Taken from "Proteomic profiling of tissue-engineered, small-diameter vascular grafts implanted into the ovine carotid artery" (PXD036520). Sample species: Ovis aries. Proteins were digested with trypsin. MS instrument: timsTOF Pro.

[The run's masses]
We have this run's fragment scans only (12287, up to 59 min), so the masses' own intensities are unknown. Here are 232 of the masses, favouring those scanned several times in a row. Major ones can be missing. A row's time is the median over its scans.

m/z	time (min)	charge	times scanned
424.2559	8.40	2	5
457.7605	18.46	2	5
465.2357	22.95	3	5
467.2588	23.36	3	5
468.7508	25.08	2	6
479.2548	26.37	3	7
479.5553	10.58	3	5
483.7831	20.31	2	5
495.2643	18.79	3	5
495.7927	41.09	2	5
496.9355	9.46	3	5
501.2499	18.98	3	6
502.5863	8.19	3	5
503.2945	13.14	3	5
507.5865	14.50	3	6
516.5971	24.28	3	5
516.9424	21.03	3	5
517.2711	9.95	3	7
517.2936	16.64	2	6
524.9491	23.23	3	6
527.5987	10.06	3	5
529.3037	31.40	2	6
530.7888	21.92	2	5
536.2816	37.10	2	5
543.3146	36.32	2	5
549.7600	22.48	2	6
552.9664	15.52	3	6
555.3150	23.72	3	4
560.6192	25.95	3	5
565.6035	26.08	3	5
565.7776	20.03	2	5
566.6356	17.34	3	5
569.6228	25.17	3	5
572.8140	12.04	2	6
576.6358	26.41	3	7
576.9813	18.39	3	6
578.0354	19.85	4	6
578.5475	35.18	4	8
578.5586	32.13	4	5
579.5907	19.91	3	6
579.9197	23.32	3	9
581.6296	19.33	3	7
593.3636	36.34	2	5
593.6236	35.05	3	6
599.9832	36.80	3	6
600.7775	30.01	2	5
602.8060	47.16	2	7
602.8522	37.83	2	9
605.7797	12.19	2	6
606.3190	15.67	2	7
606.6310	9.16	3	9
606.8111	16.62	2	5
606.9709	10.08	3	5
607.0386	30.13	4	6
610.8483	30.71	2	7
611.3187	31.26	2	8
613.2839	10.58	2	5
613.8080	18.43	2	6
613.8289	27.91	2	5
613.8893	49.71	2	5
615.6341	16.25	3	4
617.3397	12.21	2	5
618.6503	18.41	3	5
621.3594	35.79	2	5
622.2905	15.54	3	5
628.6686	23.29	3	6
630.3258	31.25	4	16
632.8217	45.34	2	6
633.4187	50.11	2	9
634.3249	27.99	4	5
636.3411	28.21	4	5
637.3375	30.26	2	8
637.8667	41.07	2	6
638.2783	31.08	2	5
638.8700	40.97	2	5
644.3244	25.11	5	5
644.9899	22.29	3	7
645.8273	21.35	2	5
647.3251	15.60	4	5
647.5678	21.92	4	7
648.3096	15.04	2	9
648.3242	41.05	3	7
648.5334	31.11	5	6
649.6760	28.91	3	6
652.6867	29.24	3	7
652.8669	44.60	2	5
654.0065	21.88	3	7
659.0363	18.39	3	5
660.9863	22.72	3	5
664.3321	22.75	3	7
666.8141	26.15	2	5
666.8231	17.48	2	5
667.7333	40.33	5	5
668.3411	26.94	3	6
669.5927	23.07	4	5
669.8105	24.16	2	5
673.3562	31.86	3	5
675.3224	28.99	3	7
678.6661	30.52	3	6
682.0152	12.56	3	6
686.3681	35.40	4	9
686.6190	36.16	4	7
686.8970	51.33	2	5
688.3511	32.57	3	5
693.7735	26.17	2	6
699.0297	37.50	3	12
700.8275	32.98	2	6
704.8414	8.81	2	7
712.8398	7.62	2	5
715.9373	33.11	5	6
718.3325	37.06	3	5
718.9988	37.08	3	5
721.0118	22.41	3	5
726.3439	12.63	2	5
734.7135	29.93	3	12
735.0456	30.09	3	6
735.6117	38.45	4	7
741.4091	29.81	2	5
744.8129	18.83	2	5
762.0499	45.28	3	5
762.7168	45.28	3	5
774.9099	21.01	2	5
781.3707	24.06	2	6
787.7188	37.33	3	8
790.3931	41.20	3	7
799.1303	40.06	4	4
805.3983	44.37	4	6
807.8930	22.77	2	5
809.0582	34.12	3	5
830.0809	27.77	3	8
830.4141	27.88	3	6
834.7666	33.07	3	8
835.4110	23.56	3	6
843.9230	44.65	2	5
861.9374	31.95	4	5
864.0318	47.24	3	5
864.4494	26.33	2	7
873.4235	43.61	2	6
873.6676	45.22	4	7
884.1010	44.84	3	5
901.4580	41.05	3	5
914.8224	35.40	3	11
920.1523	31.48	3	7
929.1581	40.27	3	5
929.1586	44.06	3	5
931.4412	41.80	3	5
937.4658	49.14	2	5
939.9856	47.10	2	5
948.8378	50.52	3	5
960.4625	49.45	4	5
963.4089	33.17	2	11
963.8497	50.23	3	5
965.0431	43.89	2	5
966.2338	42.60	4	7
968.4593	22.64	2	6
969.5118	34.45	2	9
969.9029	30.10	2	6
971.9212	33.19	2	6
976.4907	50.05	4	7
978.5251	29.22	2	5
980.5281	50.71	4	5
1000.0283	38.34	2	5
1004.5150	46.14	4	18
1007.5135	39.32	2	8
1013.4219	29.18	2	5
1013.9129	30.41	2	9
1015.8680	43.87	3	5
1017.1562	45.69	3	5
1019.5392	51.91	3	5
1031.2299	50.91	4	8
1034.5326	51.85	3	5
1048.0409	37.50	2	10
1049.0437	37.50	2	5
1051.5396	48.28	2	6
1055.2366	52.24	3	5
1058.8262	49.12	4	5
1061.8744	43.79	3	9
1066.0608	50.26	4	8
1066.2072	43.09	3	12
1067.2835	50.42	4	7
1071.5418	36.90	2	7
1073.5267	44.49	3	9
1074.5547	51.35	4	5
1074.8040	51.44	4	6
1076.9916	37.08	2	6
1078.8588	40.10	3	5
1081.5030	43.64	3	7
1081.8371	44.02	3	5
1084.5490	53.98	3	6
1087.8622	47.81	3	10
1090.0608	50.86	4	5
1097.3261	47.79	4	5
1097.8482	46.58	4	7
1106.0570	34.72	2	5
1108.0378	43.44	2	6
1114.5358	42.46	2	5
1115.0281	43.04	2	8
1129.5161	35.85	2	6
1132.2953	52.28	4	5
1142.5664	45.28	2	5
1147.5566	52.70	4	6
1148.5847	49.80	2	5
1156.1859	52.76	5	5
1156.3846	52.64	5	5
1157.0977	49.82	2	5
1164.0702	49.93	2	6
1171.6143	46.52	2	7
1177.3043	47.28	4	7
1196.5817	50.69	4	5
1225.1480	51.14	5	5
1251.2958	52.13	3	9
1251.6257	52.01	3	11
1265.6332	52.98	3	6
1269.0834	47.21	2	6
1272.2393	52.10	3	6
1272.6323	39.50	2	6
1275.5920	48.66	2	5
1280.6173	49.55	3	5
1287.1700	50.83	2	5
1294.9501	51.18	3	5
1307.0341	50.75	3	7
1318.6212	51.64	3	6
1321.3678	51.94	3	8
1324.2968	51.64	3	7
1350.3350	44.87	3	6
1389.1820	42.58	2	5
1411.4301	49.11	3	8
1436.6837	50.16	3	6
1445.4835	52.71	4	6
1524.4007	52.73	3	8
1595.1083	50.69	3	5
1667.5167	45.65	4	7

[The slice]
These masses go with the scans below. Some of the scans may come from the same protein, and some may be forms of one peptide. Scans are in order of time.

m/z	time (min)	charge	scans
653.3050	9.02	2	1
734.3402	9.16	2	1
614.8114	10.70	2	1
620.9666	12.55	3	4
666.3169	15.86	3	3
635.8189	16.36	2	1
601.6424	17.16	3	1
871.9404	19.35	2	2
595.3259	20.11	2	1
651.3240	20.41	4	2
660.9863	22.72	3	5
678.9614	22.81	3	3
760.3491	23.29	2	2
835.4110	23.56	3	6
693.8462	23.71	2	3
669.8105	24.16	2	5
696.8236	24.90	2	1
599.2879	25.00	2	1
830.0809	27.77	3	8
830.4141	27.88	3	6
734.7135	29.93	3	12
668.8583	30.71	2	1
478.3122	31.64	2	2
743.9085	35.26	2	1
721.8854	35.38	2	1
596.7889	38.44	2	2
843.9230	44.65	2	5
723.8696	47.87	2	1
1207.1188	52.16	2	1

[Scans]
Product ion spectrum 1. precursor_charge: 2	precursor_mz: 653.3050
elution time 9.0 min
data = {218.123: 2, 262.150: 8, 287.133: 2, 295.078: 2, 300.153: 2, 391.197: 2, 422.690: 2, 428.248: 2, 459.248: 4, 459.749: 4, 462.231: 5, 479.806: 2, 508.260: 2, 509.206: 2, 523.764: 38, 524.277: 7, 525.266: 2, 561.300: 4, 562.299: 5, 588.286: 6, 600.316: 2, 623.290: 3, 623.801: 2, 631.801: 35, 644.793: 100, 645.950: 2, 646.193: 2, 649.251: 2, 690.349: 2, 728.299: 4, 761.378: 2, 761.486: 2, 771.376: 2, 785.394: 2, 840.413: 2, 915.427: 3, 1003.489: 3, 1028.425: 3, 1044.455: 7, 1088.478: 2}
Candidate: [Carbamyl]-SEERAEVAESR
Confidence: moderate
Not ruled out: none
Protein: Tropomyosin alpha-4 chain (JEQ12_009056, A0A6P3E0T4), if the peptide is right
Explained peaks:
  262.15 y2
  391.20 y3
  462.23 y4
  561.30 y5
  690.35 y6
  761.38 y7
  459.25 y8^2+
  523.76 y9^2+
  588.29 y10^2+
  422.69 b7^2+
  915.43 b8
  1044.46 b9
  728.30 b6-NH3
  644.79 prec-NH3^2+
  300.15 internal AEV
  459.75 y8^2+ M+1

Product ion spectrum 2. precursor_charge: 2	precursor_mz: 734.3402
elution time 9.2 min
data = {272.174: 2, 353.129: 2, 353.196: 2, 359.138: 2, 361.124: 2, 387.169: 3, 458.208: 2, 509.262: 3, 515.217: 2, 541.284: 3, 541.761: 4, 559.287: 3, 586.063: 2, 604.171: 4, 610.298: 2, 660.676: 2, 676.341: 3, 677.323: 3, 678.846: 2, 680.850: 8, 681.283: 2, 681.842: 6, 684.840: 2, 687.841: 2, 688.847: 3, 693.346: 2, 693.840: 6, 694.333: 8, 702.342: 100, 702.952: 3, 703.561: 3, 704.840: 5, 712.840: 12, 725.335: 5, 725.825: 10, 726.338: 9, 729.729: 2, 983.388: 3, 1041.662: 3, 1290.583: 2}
Candidate: [Carbamyl]-GASQAGM[Oxidation]TGYGRPR
Confidence: very low
Not ruled out: none
Protein: Transgelin (JEQ12_005955, A0A6P3EA80), if the peptide is right
Explained peaks:
  272.17 y2
  387.17 b4
  458.21 b5
  515.22 b6
  983.39 b10
  702.34 prec-CH4SO^2+
  725.34 prec-H2O^2+
  725.83 prec-NH3^2+

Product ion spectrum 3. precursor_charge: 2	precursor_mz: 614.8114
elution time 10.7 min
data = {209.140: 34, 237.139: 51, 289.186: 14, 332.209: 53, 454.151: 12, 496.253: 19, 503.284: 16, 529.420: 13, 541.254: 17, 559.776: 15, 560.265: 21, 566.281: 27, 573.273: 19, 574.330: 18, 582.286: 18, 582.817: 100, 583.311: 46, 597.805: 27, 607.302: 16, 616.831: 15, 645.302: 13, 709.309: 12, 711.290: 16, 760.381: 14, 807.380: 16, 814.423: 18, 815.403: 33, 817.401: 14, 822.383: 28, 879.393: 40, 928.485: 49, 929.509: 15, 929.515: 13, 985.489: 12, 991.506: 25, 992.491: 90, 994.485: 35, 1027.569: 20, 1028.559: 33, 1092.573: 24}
Candidate: HVIGLQ[Deamidated]M[Oxidation]GSNR
Confidence: very low
Not ruled out: HVIGLQM[Oxidation]GSN[Deamidated]R, very low
Protein: Transgelin (JEQ12_005955, A0A6P3EA80), if the peptide is right
Explained peaks under the best match:
  822.38 y7
  879.39 y8
  992.49 y9
  237.14 b2
  815.40 y8-CH4SO
  928.49 y9-CH4SO
  332.21 b3-H2O
  209.14 a2

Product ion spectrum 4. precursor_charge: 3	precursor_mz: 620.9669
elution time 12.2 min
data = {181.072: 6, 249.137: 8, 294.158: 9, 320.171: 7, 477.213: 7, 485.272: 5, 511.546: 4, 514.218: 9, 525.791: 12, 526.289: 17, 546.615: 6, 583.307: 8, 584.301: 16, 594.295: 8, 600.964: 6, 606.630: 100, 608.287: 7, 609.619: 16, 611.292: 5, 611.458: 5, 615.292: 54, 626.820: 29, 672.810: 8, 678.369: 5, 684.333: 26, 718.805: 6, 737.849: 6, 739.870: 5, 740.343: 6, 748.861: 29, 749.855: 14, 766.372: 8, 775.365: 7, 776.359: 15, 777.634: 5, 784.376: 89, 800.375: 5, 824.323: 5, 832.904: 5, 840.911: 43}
Candidate: [Carbamyl]-HIAEDSDRKYEEVAR
Confidence: high
Not ruled out: none
Protein: Tropomyosin alpha-4 chain (JEQ12_009056, A0A6P3E0T4)
Explained peaks:
  766.37 y6
  525.79 y8^2+
  583.31 y9^2+
  626.82 y10^2+
  684.33 y11^2+
  748.86 y12^2+
  784.38 y13^2+
  840.91 y14^2+
  181.07 b1
  294.16 b2
  740.34 y12-NH3^2+
  775.37 y13-H2O^2+
  615.29 prec-NH3^3+

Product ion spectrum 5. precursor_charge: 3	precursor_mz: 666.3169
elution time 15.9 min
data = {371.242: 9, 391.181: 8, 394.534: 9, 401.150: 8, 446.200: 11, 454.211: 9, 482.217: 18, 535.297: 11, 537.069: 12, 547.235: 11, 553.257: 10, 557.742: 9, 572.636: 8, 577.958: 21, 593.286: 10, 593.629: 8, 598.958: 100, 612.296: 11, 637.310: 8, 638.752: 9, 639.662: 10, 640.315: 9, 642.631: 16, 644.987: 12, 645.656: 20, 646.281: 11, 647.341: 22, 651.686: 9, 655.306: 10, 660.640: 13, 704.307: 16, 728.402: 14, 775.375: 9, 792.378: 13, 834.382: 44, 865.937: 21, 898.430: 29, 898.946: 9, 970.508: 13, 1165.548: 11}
Candidate: AMKDEEKMELQEM[Oxidation]QLK
Confidence: low
Not ruled out: AMKDEEKMEIQEM[Oxidation]QLK, low
Protein: Tropomyosin alpha-4 chain (JEQ12_009056, A0A6P3E0T4)
Explained peaks under the best match:
  535.30 y4
  792.38 y6
  1165.55 y9
  647.34 y10^2+
  598.96 y14^3+
  642.63 y15^3+
  446.20 b4
  482.22 b8^2+
  775.38 y6-NH3
  660.64 prec-NH3^3+

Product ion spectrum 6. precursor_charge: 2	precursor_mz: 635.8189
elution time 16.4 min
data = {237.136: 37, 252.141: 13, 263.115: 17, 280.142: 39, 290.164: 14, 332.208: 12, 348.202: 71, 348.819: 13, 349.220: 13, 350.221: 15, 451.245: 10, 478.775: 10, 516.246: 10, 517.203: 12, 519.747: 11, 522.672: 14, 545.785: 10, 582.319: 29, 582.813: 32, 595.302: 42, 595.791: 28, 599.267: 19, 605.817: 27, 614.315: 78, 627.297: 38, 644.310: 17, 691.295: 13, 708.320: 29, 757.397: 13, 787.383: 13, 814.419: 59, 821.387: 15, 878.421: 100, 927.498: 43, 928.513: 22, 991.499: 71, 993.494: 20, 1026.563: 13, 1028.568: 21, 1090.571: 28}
Candidate: [Carbamyl]-HVIGLQM[Oxidation]GSNR
Confidence: moderate
Not ruled out: none
Protein: Transgelin (JEQ12_005955, A0A6P3EA80), if the peptide is right
Explained peaks:
  708.32 y6
  821.39 y7
  878.42 y8
  991.50 y9
  1090.57 y10
  545.79 y10^2+
  280.14 b2
  644.31 y6-CH4SO
  691.30 y6-NH3
  757.40 y7-CH4SO
  814.42 y8-CH4SO
  927.50 y9-CH4SO
  252.14 a2
  627.30 prec-NH3^2+

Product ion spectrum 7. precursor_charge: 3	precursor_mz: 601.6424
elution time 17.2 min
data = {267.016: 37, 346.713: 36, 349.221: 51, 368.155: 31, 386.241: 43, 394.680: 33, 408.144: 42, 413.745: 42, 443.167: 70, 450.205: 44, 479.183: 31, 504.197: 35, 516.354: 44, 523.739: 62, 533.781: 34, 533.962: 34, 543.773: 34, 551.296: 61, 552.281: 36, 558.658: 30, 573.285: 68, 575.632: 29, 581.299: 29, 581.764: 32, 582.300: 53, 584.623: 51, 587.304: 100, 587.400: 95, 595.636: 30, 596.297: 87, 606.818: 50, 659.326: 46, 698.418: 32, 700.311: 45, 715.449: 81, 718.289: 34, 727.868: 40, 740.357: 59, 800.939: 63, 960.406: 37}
Candidate: [Carbamyl]-C[Carbamidomethyl]KQLEEEQQALQKK
Confidence: very low
Not ruled out: C[Carbamidomethyl]K[Carbamyl]QLEEEQQALQKK, very low
Protein: Tropomyosin alpha-4 chain (JEQ12_009056, A0A6P3E0T4), if the peptide is right
Explained peaks under the best match:
  516.35 y4
  715.45 y6
  551.30 y9^2+
  533.96 y13^3+
  573.29 b4
  960.41 b7
  386.24 y3-NH3
  698.42 y6-NH3
  413.75 y7-NH3^2+
  606.82 y10-H2O^2+
  443.17 b3-NH3
  595.64 prec-H2O^3+

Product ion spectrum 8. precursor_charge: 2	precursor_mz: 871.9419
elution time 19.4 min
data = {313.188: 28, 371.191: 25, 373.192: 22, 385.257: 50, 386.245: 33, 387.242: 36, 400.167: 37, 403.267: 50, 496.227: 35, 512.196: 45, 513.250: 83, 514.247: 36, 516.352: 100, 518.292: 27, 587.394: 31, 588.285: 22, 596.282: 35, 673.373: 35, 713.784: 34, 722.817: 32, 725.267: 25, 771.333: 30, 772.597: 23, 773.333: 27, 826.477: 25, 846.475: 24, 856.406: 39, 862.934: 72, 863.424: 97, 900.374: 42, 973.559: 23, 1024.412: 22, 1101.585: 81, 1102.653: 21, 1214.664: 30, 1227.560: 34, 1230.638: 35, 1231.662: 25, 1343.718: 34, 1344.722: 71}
Candidate: C[Pyro-carbamidomethyl]KQLEEEQQALQKK
Confidence: moderate
Not ruled out: none
Protein: Tropomyosin alpha-4 chain (JEQ12_009056, A0A6P3E0T4), if the peptide is right
Explained peaks:
  403.27 y3
  516.35 y4
  587.39 y5
  1101.59 y9
  1230.64 y10
  1343.72 y11
  400.17 b3
  513.25 b4
  771.33 b6
  900.37 b7
  385.26 y3-H2O
  386.25 y3-NH3
  826.48 y7-NH3
  496.23 b4-NH3
  862.93 prec-H2O^2+
  863.42 prec-NH3^2+
  313.19 internal QAL
  371.19 internal QLE

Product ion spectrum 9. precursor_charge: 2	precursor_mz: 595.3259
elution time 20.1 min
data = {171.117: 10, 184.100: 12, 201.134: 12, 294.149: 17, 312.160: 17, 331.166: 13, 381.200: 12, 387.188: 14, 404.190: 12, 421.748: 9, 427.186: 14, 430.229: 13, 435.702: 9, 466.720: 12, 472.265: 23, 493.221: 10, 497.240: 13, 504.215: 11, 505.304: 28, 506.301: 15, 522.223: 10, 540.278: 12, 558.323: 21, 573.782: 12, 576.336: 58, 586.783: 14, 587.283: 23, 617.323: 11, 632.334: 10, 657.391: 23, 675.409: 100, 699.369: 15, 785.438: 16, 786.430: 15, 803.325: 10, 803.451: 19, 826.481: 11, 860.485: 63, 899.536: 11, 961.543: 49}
Candidate: DLTGQVATSAVK
Confidence: very high
Not ruled out: none
Protein: Microtubule associated protein 1B (MAP1B, A0AC11CHJ8)
Explained peaks:
  505.30 y5
  576.34 y6
  675.41 y7
  803.45 y8
  860.49 y9
  961.54 y10
  387.19 b4
  558.32 y6-H2O
  657.39 y7-H2O
  785.44 y8-H2O
  786.43 y8-NH3
  421.75 y9-H2O^2+
  472.27 y10-H2O^2+
  312.16 b3-H2O
  497.24 b5-H2O

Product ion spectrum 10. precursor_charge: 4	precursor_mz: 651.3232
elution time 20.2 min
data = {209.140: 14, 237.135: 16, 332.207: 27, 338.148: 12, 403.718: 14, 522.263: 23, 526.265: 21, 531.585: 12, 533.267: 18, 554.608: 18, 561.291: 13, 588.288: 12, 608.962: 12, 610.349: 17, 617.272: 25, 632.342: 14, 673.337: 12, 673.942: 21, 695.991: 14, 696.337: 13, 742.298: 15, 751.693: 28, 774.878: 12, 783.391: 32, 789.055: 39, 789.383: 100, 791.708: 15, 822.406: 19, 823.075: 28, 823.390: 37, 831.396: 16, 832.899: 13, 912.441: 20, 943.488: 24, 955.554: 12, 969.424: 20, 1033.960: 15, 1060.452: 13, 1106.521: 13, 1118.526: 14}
Candidate: HVIGLQMGSN[Deamidated]RGASQAGMTGYGRPR
Confidence: very low
Not ruled out: HVIGLQMGSNRGASQ[Deamidated]AGMTGYGRPR, very low
Protein: Transgelin (JEQ12_005955, A0A6P3EA80), if the peptide is right
Explained peaks under the best match:
  403.72 y7^2+
  533.27 y10^2+
  522.26 y15^3+
  912.44 y18^2+
  751.69 y22^3+
  789.38 y23^3+
  822.41 y24^3+
  237.14 b2
  588.29 y11-H2O^2+
  831.40 y16-H2O^2+
  1118.53 y22-NH3^2+
  332.21 b3-H2O
  696.34 b14-H2O^2+
  209.14 a2

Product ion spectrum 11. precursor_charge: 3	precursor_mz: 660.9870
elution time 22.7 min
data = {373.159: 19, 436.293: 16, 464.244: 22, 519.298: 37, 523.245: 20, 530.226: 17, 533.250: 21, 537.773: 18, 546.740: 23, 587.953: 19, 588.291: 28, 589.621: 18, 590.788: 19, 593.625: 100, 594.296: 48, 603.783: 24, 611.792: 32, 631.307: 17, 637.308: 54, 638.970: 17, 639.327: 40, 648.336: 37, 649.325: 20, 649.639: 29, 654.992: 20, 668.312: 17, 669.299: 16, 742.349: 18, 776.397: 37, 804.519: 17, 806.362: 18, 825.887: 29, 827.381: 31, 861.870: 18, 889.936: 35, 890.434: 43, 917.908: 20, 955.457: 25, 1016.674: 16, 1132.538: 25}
Candidate: AMKDEEKMELQEMQLK
Confidence: low
Not ruled out: AMKDEEKMEIQEMQLK, low
Protein: Tropomyosin alpha-4 chain (JEQ12_009056, A0A6P3E0T4)
Explained peaks under the best match:
  519.30 y4
  648.34 y5
  776.40 y6
  639.33 y10^2+
  825.89 y13^2+
  889.94 y14^2+
  593.63 y14^3+
  955.46 y15^2+
  637.31 y15^3+
  546.74 b9^2+
  917.91 b15^2+
  631.31 y5-NH3
  1132.54 y9-NH3
  654.99 prec-H2O^3+
  890.43 y14^2+ M+1

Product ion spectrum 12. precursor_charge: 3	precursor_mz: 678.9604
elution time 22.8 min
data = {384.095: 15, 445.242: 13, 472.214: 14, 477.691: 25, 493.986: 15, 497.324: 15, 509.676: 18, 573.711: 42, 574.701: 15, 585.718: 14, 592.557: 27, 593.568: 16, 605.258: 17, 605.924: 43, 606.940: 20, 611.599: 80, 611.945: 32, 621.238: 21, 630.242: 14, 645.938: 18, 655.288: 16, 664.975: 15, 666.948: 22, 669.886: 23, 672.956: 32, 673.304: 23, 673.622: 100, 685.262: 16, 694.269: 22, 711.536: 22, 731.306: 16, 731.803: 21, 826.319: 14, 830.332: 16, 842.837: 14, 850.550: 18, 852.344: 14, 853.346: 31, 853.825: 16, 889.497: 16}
Candidate: no peptide assigned

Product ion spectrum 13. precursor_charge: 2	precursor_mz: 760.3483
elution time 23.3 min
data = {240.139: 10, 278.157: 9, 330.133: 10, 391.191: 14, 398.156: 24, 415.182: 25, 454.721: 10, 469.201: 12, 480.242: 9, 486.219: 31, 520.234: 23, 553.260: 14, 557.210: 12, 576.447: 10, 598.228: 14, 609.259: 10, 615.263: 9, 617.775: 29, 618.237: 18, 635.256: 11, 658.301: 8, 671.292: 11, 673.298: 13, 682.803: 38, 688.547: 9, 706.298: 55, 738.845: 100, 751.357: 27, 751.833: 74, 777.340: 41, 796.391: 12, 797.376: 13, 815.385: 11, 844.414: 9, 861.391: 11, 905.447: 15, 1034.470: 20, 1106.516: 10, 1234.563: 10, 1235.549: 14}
Candidate: [Carbamyl]-LEEAEKAADESER
Confidence: high
Not ruled out: none
Protein: Tropomyosin alpha-4 chain (JEQ12_009056, A0A6P3E0T4)
Explained peaks:
  391.19 y3
  520.23 y4
  635.26 y5
  706.30 y6
  777.34 y7
  905.45 y8
  1034.47 y9
  553.26 y10^2+
  1234.56 y11
  617.78 y11^2+
  415.18 b3
  486.22 b4
  615.26 b5
  673.30 b12^2+
  618.24 y5-NH3
  609.26 y11-NH3^2+
  796.39 b7-H2O
  797.38 b7-NH3
  751.36 prec-H2O^2+
  751.83 prec-NH3^2+

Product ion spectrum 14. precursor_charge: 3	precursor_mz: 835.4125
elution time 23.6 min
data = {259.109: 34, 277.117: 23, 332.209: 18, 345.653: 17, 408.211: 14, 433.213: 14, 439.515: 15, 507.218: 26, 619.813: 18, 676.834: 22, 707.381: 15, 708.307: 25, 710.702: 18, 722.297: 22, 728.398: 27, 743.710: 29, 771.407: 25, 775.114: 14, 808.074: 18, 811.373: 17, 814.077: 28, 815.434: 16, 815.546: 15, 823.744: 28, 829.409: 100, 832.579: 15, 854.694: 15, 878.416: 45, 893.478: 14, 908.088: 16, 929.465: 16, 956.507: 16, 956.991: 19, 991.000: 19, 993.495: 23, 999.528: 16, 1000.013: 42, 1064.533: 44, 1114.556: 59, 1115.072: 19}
Candidate: EFTESQLQEGKHVIGLQM[Oxidation]GSNR
Confidence: high
Not ruled out: none
Protein: Transgelin (JEQ12_005955, A0A6P3EA80)
Explained peaks:
  433.21 y4
  708.31 y6
  878.42 y8
  771.41 y14^2+
  999.53 y18^2+
  1114.56 y20^2+
  277.12 b2
  507.22 b4
  722.30 b6
  345.65 y6-H2O^2+
  991.00 y18-NH3^2+
  259.11 b2-H2O
  814.08 prec-CH4SO^3+
  829.41 prec-H2O^3+

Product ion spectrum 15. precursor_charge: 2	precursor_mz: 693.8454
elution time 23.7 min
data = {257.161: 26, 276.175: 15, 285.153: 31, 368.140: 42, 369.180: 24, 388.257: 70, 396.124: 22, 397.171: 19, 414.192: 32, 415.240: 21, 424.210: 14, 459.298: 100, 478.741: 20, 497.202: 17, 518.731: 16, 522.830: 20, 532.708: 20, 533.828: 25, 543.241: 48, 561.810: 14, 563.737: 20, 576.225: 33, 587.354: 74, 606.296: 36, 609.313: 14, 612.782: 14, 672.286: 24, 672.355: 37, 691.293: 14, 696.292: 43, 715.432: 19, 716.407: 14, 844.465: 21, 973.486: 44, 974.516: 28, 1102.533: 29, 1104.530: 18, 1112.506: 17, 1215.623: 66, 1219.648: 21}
Candidate: [Carbamyl]-QLEEEQQALQK
Confidence: high
Not ruled out: none
Protein: Tropomyosin alpha-4 chain (JEQ12_009056, A0A6P3E0T4)
Explained peaks:
  388.26 y3
  459.30 y4
  587.35 y5
  844.47 y7
  973.49 y8
  1102.53 y9
  1215.62 y10
  285.15 b2
  414.19 b3
  543.24 b4
  672.29 b5
  1112.51 b9
  478.74 y8-NH3^2+
  397.17 b3-NH3
  257.16 a2

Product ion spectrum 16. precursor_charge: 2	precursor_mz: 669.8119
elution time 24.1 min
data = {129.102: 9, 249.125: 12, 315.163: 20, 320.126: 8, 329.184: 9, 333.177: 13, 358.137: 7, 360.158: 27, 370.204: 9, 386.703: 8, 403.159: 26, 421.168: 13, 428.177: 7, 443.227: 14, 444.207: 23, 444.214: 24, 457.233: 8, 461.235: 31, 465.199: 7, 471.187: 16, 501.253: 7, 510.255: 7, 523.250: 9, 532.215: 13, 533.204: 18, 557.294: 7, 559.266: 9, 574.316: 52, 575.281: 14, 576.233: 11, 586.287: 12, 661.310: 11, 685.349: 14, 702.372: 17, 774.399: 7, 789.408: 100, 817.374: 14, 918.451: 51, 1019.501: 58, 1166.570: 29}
Candidate: [Carbamyl]-EFTESQLQEGK
Confidence: high
Not ruled out: none
Protein: Transgelin (JEQ12_005955, A0A6P3EA80)
Explained peaks:
  333.18 y3
  461.24 y4
  574.32 y5
  702.37 y6
  789.41 y7
  918.45 y8
  1019.50 y9
  510.26 y9^2+
  1166.57 y10
  320.13 b2
  421.17 b3
  129.10 y1-H2O
  315.16 y3-H2O
  443.23 y4-H2O
  444.21 y4-NH3
  557.29 y5-NH3
  685.35 y6-NH3
  501.25 y9-H2O^2+
  575.28 y10-NH3^2+
  403.16 b3-H2O
  249.13 internal FT
  329.18 internal SQL
  465.20 internal FTES

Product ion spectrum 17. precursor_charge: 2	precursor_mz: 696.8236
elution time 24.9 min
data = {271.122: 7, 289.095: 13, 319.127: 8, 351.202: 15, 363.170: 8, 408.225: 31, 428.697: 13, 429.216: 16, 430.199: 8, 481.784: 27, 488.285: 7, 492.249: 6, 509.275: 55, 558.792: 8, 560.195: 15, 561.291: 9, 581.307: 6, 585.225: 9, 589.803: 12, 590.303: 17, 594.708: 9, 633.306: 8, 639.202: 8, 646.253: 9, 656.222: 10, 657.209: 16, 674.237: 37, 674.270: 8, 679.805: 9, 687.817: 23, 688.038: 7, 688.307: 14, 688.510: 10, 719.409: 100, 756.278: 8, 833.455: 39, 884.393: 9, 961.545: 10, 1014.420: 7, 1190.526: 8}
Candidate: no confident match

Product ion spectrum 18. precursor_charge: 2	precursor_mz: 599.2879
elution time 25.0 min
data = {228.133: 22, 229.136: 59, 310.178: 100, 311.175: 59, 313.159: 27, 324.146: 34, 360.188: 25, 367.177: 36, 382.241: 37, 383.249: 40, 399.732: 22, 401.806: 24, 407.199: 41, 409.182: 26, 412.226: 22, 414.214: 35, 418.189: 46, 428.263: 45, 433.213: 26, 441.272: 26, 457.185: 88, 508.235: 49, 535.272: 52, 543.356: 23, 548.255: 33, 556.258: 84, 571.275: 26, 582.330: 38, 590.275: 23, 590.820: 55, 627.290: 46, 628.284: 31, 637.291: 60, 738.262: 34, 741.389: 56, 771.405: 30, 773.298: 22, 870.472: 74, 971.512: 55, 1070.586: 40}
Candidate: HGFDVAFNYK
Confidence: high
Not ruled out: none
Protein: Prostaglandin reductase 1 (JEQ12_008736, A0A836AC80)
Explained peaks:
  310.18 y2
  741.39 y6
  457.19 b4
  556.26 b5
  627.29 b6
  407.20 y3-NH3
  324.15 b3-H2O
  433.21 internal FDVA

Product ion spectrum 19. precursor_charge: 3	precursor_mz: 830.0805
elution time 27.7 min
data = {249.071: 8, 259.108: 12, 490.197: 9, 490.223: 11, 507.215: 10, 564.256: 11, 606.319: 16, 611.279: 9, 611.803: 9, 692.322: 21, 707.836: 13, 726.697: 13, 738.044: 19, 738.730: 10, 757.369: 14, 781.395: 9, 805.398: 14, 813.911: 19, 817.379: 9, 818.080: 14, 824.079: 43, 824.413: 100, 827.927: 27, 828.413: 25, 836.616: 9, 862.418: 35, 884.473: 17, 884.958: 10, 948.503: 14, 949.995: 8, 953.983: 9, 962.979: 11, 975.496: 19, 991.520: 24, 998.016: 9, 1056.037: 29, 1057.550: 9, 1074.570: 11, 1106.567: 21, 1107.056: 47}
Against scan 14, the neutral mass is about 16.00 Da lighter. Shared peaks include scan 14's b4. Moved by the same mass, divided by the ion's charge: scan 14's y6 to 692.32, y8 to 862.42, y18^2+ to 991.52, y20^2+ to 1106.57.
Candidate: EFTESQLQEGKHVIGLQMGSNR
Confidence: high
Not ruled out: none
Protein: Transgelin (JEQ12_005955, A0A6P3EA80)
Explained peaks:
  564.26 y5
  692.32 y6
  805.40 y7
  862.42 y8
  975.50 y9
  1074.57 y10
  606.32 y11^2+
  991.52 y18^2+
  1056.04 y19^2+
  1106.57 y20^2+
  738.04 y20^3+
  507.22 b4
  707.84 b12^2+
  757.37 b13^2+
  813.91 b14^2+
  962.98 b17^2+
  1057.55 y10-NH3
  259.11 b2-H2O
  817.38 b7-H2O
  953.98 b17-H2O^2+
  824.08 prec-H2O^3+
  824.41 prec-NH3^3+

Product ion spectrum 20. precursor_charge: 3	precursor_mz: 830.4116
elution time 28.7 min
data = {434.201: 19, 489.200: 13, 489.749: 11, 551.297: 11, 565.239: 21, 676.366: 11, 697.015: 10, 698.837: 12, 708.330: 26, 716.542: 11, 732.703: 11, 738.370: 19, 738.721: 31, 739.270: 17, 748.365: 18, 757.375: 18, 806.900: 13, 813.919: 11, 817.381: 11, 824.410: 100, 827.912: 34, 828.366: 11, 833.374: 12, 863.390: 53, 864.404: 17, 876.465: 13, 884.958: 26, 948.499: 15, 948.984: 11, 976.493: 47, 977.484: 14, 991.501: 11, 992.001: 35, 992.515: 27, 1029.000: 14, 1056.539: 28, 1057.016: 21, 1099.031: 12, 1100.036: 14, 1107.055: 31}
Relative to scan 19, the neutral mass is about 0.99 Da heavier. Shared peaks include scan 19's b13^2+ and b14^2+. Shifted by that mass, divided by the ion's charge: that scan's y5 to 565.24, y9 to 976.49, y18^2+ to 992.00, y19^2+ to 1056.54, y20^2+ to 1107.06.
Candidate: EFTESQLQEGKHVIGLQMGSN[Deamidated]R
Confidence: high
Not ruled out: none
Protein: Transgelin (JEQ12_005955, A0A6P3EA80)
Explained peaks:
  434.20 y4
  565.24 y5
  863.39 y8
  976.49 y9
  827.91 y15^2+
  948.50 y17^2+
  992.00 y18^2+
  1056.54 y19^2+
  1107.06 y20^2+
  738.37 y20^3+
  757.38 b13^2+
  813.92 b14^2+
  1057.02 b19^2+
  489.20 b4-H2O
  817.38 b7-H2O
  698.84 b12-H2O^2+
  748.37 b13-H2O^2+
  824.41 prec-H2O^3+

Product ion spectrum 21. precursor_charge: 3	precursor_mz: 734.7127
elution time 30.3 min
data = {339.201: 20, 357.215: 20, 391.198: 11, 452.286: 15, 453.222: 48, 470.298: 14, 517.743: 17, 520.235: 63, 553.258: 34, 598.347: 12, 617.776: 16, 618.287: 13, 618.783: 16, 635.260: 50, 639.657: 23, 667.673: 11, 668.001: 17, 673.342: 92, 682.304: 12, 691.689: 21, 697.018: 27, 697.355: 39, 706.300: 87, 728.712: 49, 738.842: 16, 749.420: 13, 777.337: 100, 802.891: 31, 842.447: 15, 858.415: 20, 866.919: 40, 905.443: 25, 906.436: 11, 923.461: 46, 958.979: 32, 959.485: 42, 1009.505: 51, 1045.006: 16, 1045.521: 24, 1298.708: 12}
Relative to scan 13, this peptide measures about 682.43 Da heavier. Shared peaks include that scan's y3, y4, y5, y6, y7, y8, y10^2+ and y11^2+.
Candidate: LATALQKLEEAEKAADESER
Confidence: very high
Not ruled out: none
Protein: Tropomyosin alpha-4 chain (JEQ12_009056, A0A6P3E0T4)
Explained peaks:
  391.20 y3
  520.24 y4
  635.26 y5
  706.30 y6
  777.34 y7
  905.44 y8
  453.22 y8^2+
  517.74 y9^2+
  553.26 y10^2+
  617.78 y11^2+
  682.30 y12^2+
  738.84 y13^2+
  802.89 y14^2+
  866.92 y15^2+
  923.46 y16^2+
  958.98 y17^2+
  639.66 y17^3+
  1009.51 y18^2+
  673.34 y18^3+
  1045.01 y19^2+
  697.02 y19^3+
  357.22 b4
  470.30 b5
  598.35 b6
  858.42 y15-NH3^2+
  339.20 b4-H2O
  452.29 b5-H2O
  728.71 prec-H2O^3+
  697.36 y19^3+ M+1
  959.49 y17^2+ M+1

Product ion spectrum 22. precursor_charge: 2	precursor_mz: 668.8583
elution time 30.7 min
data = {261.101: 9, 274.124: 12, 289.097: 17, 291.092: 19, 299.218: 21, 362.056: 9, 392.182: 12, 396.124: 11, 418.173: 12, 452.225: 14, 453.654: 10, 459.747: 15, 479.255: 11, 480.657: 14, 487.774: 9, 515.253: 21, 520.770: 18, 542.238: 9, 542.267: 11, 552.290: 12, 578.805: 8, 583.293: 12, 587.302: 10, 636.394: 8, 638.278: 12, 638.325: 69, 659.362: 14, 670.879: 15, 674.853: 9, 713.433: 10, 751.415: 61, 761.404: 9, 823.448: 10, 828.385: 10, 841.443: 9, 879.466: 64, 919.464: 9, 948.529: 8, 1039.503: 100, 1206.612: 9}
Candidate: IAIC[Carbamidomethyl]GAISVYNR
Confidence: high
Not ruled out: none
Protein: Prostaglandin reductase 1 (JEQ12_008736, A0A836AC80)
Explained peaks:
  452.23 y3
  638.33 y5
  751.42 y6
  879.47 y8
  1039.50 y9
  1206.61 y11-NH3
  274.12 internal IC[Carbamidomethyl]
  289.10 internal C[Carbamidomethyl]GA

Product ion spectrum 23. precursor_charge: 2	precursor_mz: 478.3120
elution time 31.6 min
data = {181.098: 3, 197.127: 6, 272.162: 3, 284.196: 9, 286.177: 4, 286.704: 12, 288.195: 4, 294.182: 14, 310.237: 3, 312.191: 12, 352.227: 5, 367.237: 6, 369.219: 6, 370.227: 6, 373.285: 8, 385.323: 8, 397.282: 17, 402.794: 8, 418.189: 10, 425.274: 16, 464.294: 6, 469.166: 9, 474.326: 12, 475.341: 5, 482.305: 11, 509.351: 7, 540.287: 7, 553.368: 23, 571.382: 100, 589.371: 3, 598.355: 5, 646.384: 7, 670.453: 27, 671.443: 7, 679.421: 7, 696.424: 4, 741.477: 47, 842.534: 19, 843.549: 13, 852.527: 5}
Candidate: LTAVPTLLK
Confidence: very high
Not ruled out: none
Protein: Thioredoxin domain-containing protein 17 (TXNDC17, C5IWT7)
Explained peaks:
  373.29 y3
  474.33 y4
  571.38 y5
  670.45 y6
  741.48 y7
  842.53 y8
  286.18 b3
  482.31 b5
  696.42 b7
  553.37 y5-H2O
  197.13 b2-H2O
  367.24 b4-H2O
  464.29 b5-H2O
  272.16 internal TAV
  294.18 internal PTL-H2O
  312.19 internal PTL
  425.27 internal PTLL

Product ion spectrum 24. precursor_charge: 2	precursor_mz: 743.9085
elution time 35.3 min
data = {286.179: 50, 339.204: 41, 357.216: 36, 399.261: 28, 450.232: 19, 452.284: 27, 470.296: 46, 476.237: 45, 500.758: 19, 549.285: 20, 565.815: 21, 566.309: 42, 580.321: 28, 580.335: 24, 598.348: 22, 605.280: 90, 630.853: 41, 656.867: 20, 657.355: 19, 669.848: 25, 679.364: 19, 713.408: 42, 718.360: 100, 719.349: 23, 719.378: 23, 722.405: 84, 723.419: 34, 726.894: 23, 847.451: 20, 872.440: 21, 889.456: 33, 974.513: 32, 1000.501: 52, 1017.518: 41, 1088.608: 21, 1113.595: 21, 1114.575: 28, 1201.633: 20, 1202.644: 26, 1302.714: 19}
Against scan 21, the neutral mass is about 715.31 Da lighter. Recurring here: scan 21's b4, b5 and b6. Moved by the same mass, divided by the ion's charge: that scan's y16^2+ to 565.82 (y9^2+ here).
Candidate: LATALQK[Carbamyl]LEEAEK
Confidence: high
Not ruled out: none
Protein: Tropomyosin alpha-4 chain (JEQ12_009056, A0A6P3E0T4)
Explained peaks:
  476.24 y4
  605.28 y5
  718.36 y6
  889.46 y7
  1017.52 y8
  565.82 y9^2+
  1201.63 y10
  1302.71 y11
  286.18 b3
  357.22 b4
  470.30 b5
  598.35 b6
  872.44 y7-NH3
  1000.50 y8-NH3
  500.76 y8-NH3^2+
  1113.60 y9-NH3
  339.20 b4-H2O
  452.28 b5-H2O
  580.34 b6-H2O
  1202.64 y10 M+1

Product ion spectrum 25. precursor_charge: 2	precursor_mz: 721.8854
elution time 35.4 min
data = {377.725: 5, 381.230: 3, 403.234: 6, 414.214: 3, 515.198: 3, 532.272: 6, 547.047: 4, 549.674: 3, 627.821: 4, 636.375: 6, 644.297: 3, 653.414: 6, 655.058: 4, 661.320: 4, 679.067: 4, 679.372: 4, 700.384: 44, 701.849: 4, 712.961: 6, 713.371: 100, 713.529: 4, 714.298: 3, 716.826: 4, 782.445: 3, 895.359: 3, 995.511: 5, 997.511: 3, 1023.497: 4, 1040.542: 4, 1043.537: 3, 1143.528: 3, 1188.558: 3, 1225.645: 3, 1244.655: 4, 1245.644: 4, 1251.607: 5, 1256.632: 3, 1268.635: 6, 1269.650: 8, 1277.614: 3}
Candidate: [Carbamyl]-RIQLVEEELDR
Confidence: moderate
Not ruled out: none
Protein: Tropomyosin alpha-4 chain (JEQ12_009056, A0A6P3E0T4), if the peptide is right
Explained peaks:
  403.23 y3
  532.27 y4
  661.32 y5
  653.41 b5
  782.45 b6
  1040.54 b8
  1268.64 b10
  644.30 y5-NH3
  1225.65 y10-H2O
  636.38 b5-NH3
  1023.50 b8-NH3
  1251.61 b10-NH3
  713.37 prec-NH3^2+
  1269.65 b10 M+1

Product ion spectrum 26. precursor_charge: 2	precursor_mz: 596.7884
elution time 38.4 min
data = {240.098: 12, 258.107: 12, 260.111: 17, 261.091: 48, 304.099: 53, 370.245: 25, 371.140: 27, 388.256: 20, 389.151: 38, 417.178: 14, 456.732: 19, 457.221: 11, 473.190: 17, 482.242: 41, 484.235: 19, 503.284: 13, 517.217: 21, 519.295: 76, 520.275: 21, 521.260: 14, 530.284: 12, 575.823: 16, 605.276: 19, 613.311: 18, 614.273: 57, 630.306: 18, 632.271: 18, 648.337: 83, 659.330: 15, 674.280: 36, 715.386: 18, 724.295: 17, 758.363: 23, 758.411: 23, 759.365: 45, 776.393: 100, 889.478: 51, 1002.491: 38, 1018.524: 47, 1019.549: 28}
Candidate: [Carbamyl]-MELQEMQLK
Confidence: low
Not ruled out: [Carbamyl]-MEIQEMQLK, low
Protein: Tropomyosin alpha-4 chain (JEQ12_009056, A0A6P3E0T4)
Explained peaks under the best match:
  388.26 y3
  519.30 y4
  648.34 y5
  776.39 y6
  889.48 y7
  1018.52 y8
  304.10 b2
  417.18 b3
  674.28 b5
  370.25 y3-H2O
  759.37 y6-NH3
  240.10 internal QE-H2O
  258.11 internal QE
  261.09 internal EM
  371.14 internal QEM-H2O
  389.15 internal QEM

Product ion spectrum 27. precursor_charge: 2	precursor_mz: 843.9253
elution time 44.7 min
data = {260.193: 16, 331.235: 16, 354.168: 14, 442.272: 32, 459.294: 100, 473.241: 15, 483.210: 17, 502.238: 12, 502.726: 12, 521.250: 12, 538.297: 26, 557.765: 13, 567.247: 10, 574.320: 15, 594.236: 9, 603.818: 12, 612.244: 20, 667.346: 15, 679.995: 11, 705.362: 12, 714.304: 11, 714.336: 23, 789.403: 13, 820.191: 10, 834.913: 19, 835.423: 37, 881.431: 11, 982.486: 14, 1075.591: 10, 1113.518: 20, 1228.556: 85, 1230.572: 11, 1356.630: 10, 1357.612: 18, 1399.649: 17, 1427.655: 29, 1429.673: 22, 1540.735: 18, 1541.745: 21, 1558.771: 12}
Candidate: [Gln->pyro-Glu]-QLEEELRTMDQALK
Confidence: very high
Not ruled out: none
Protein: Tropomyosin alpha-4 chain (JEQ12_009056, A0A6P3E0T4)
Explained peaks:
  260.19 y2
  331.24 y3
  459.29 y4
  574.32 y5
  705.36 y6
  1075.59 y9
  538.30 y9^2+
  667.35 y11^2+
  354.17 b3
  483.21 b4
  612.24 b5
  881.43 b7
  982.49 b8
  1113.52 b9
  1228.56 b10
  1356.63 b11
  1427.66 b12
  714.34 b12^2+
  1540.74 b13
  442.27 y4-NH3
  473.24 y8-NH3^2+
  1558.77 y13-NH3
  594.24 b5-H2O
  1399.65 a12
  834.91 prec-H2O^2+
  835.42 prec-NH3^2+
  1541.75 b13 M+1

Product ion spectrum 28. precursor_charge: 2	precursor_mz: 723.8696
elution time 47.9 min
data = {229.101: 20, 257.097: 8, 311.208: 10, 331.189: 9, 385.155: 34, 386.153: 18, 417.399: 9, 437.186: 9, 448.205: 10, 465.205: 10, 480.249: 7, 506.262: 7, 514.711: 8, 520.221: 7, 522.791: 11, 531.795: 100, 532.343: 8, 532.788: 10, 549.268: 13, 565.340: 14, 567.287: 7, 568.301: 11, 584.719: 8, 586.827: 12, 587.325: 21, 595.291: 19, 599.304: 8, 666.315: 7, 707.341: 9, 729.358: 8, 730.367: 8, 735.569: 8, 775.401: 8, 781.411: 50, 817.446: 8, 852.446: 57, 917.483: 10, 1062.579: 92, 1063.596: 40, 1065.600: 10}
Candidate: C[Pyro-carbamidomethyl]LQPLASETFVAK
Confidence: low
Not ruled out: none
Protein: Four and a half LIM domains protein 1 (JEQ12_020348, A0A835ZL72), if the peptide is right
Explained peaks:
  565.34 y5
  781.41 y7
  852.45 y8
  1062.58 y10
  531.80 y10^2+
  257.10 b2
  385.16 b3
  595.29 b5
  522.79 y10-H2O^2+
  586.83 y11-H2O^2+
  229.10 a2
  599.30 internal PLASET

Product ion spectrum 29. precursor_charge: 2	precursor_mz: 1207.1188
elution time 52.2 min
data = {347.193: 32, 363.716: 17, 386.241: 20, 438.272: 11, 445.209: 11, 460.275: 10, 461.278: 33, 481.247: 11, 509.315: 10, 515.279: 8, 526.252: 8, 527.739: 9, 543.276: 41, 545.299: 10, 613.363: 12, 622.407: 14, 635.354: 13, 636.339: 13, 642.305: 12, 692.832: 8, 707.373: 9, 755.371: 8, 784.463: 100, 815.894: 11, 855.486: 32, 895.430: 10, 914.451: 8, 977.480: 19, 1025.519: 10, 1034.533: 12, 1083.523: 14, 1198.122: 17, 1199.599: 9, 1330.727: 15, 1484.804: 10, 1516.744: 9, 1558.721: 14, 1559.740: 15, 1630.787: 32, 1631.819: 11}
Candidate: SLNVEPDGTGLTC[Carbamidomethyl]TLAPNILSQL
Confidence: high
Not ruled out: none
Protein: Peroxiredoxin 5 (PRDX5, A0AC11B9Q9)
Explained peaks:
  347.19 y3
  460.28 y4
  784.46 y7
  855.49 y8
  1330.73 y12
  543.28 b5
  755.37 b7
  1083.52 b11
  1558.72 b15
  526.25 b5-NH3
  895.43 b9-H2O
  515.28 a5
  1198.12 prec-H2O^2+
  438.27 internal PNIL

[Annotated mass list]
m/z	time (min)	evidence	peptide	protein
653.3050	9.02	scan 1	[Carbamyl]-SEERAEVAESR (uncertain)	Tropomyosin alpha-4 chain (A0A6P3E0T4), if the peptide is right
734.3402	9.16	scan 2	[Carbamyl]-GASQAGM[Oxidation]TGYGRPR (only a guess)	Transgelin (A0A6P3EA80), if the peptide is right
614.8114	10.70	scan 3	HVIGLQ[Deamidated]M[Oxidation]GSNR (only a guess)	Transgelin (A0A6P3EA80), if the peptide is right
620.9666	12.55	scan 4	[Carbamyl]-HIAEDSDRKYEEVAR	Tropomyosin alpha-4 chain (A0A6P3E0T4)
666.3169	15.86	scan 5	AMKDEEKMELQEM[Oxidation]QLK (I or L uncertain)	Tropomyosin alpha-4 chain (A0A6P3E0T4)
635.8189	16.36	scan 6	[Carbamyl]-HVIGLQM[Oxidation]GSNR (uncertain)	Transgelin (A0A6P3EA80), if the peptide is right
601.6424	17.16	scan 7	[Carbamyl]-C[Carbamidomethyl]KQLEEEQQALQKK (only a guess)	Tropomyosin alpha-4 chain (A0A6P3E0T4), if the peptide is right
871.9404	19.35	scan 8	C[Pyro-carbamidomethyl]KQLEEEQQALQKK (uncertain)	Tropomyosin alpha-4 chain (A0A6P3E0T4), if the peptide is right
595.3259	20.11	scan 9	DLTGQVATSAVK	MAP1B
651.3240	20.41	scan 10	HVIGLQMGSN[Deamidated]RGASQAGMTGYGRPR (only a guess)	Transgelin (A0A6P3EA80), if the peptide is right
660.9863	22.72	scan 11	AMKDEEKMELQEMQLK (I or L uncertain)	Tropomyosin alpha-4 chain (A0A6P3E0T4)
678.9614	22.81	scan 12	unknown	-
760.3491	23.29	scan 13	[Carbamyl]-LEEAEKAADESER	Tropomyosin alpha-4 chain (A0A6P3E0T4)
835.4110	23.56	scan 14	EFTESQLQEGKHVIGLQM[Oxidation]GSNR	Transgelin (A0A6P3EA80)
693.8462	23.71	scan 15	[Carbamyl]-QLEEEQQALQK	Tropomyosin alpha-4 chain (A0A6P3E0T4)
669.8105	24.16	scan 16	[Carbamyl]-EFTESQLQEGK	Transgelin (A0A6P3EA80)
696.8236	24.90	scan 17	unknown	-
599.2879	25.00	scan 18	HGFDVAFNYK	Prostaglandin reductase 1 (A0A836AC80)
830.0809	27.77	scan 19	EFTESQLQEGKHVIGLQMGSNR	Transgelin (A0A6P3EA80)
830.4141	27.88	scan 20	EFTESQLQEGKHVIGLQMGSN[Deamidated]R	Transgelin (A0A6P3EA80)
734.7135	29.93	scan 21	LATALQKLEEAEKAADESER	Tropomyosin alpha-4 chain (A0A6P3E0T4)
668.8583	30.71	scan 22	IAIC[Carbamidomethyl]GAISVYNR	Prostaglandin reductase 1 (A0A836AC80)
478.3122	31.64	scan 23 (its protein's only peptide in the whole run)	LTAVPTLLK	TXNDC17 (rests on one peptide)
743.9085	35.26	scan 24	LATALQK[Carbamyl]LEEAEK	Tropomyosin alpha-4 chain (A0A6P3E0T4)
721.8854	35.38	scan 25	[Carbamyl]-RIQLVEEELDR (uncertain)	Tropomyosin alpha-4 chain (A0A6P3E0T4), if the peptide is right
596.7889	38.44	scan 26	[Carbamyl]-MELQEMQLK (I or L uncertain)	Tropomyosin alpha-4 chain (A0A6P3E0T4)
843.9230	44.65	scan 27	[Gln->pyro-Glu]-QLEEELRTMDQALK	Tropomyosin alpha-4 chain (A0A6P3E0T4)
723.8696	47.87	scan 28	C[Pyro-carbamidomethyl]LQPLASETFVAK (only a guess)	Four and a half LIM domains protein 1 (A0A835ZL72), if the peptide is right
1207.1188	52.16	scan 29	SLNVEPDGTGLTC[Carbamidomethyl]TLAPNILSQL	PRDX5

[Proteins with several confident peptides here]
- Scans 4, 5, 11, 13, 15, 21, 24, 26 and 27: 8 peptides of Tropomyosin alpha-4 chain (JEQ12_009056, A0A6P3E0T4). These scans cover residues 38-48, 106-125, 134-149, 153-167 and 192-205 of its 284 residues. Scans 1, 7, 8 and 25 may belong here too.
- Scans 14, 16, 19 and 20: 2 peptides of Transgelin (JEQ12_005955, A0A6P3EA80). These scans cover residues 162-183 of its 201 residues. Scans 2, 3, 6 and 10 may belong here too.
- Scans 18 and 22: 2 peptides of Prostaglandin reductase 1 (JEQ12_008736, A0A836AC80). These scans cover residues 216-225 and 267-278 of its 360 residues.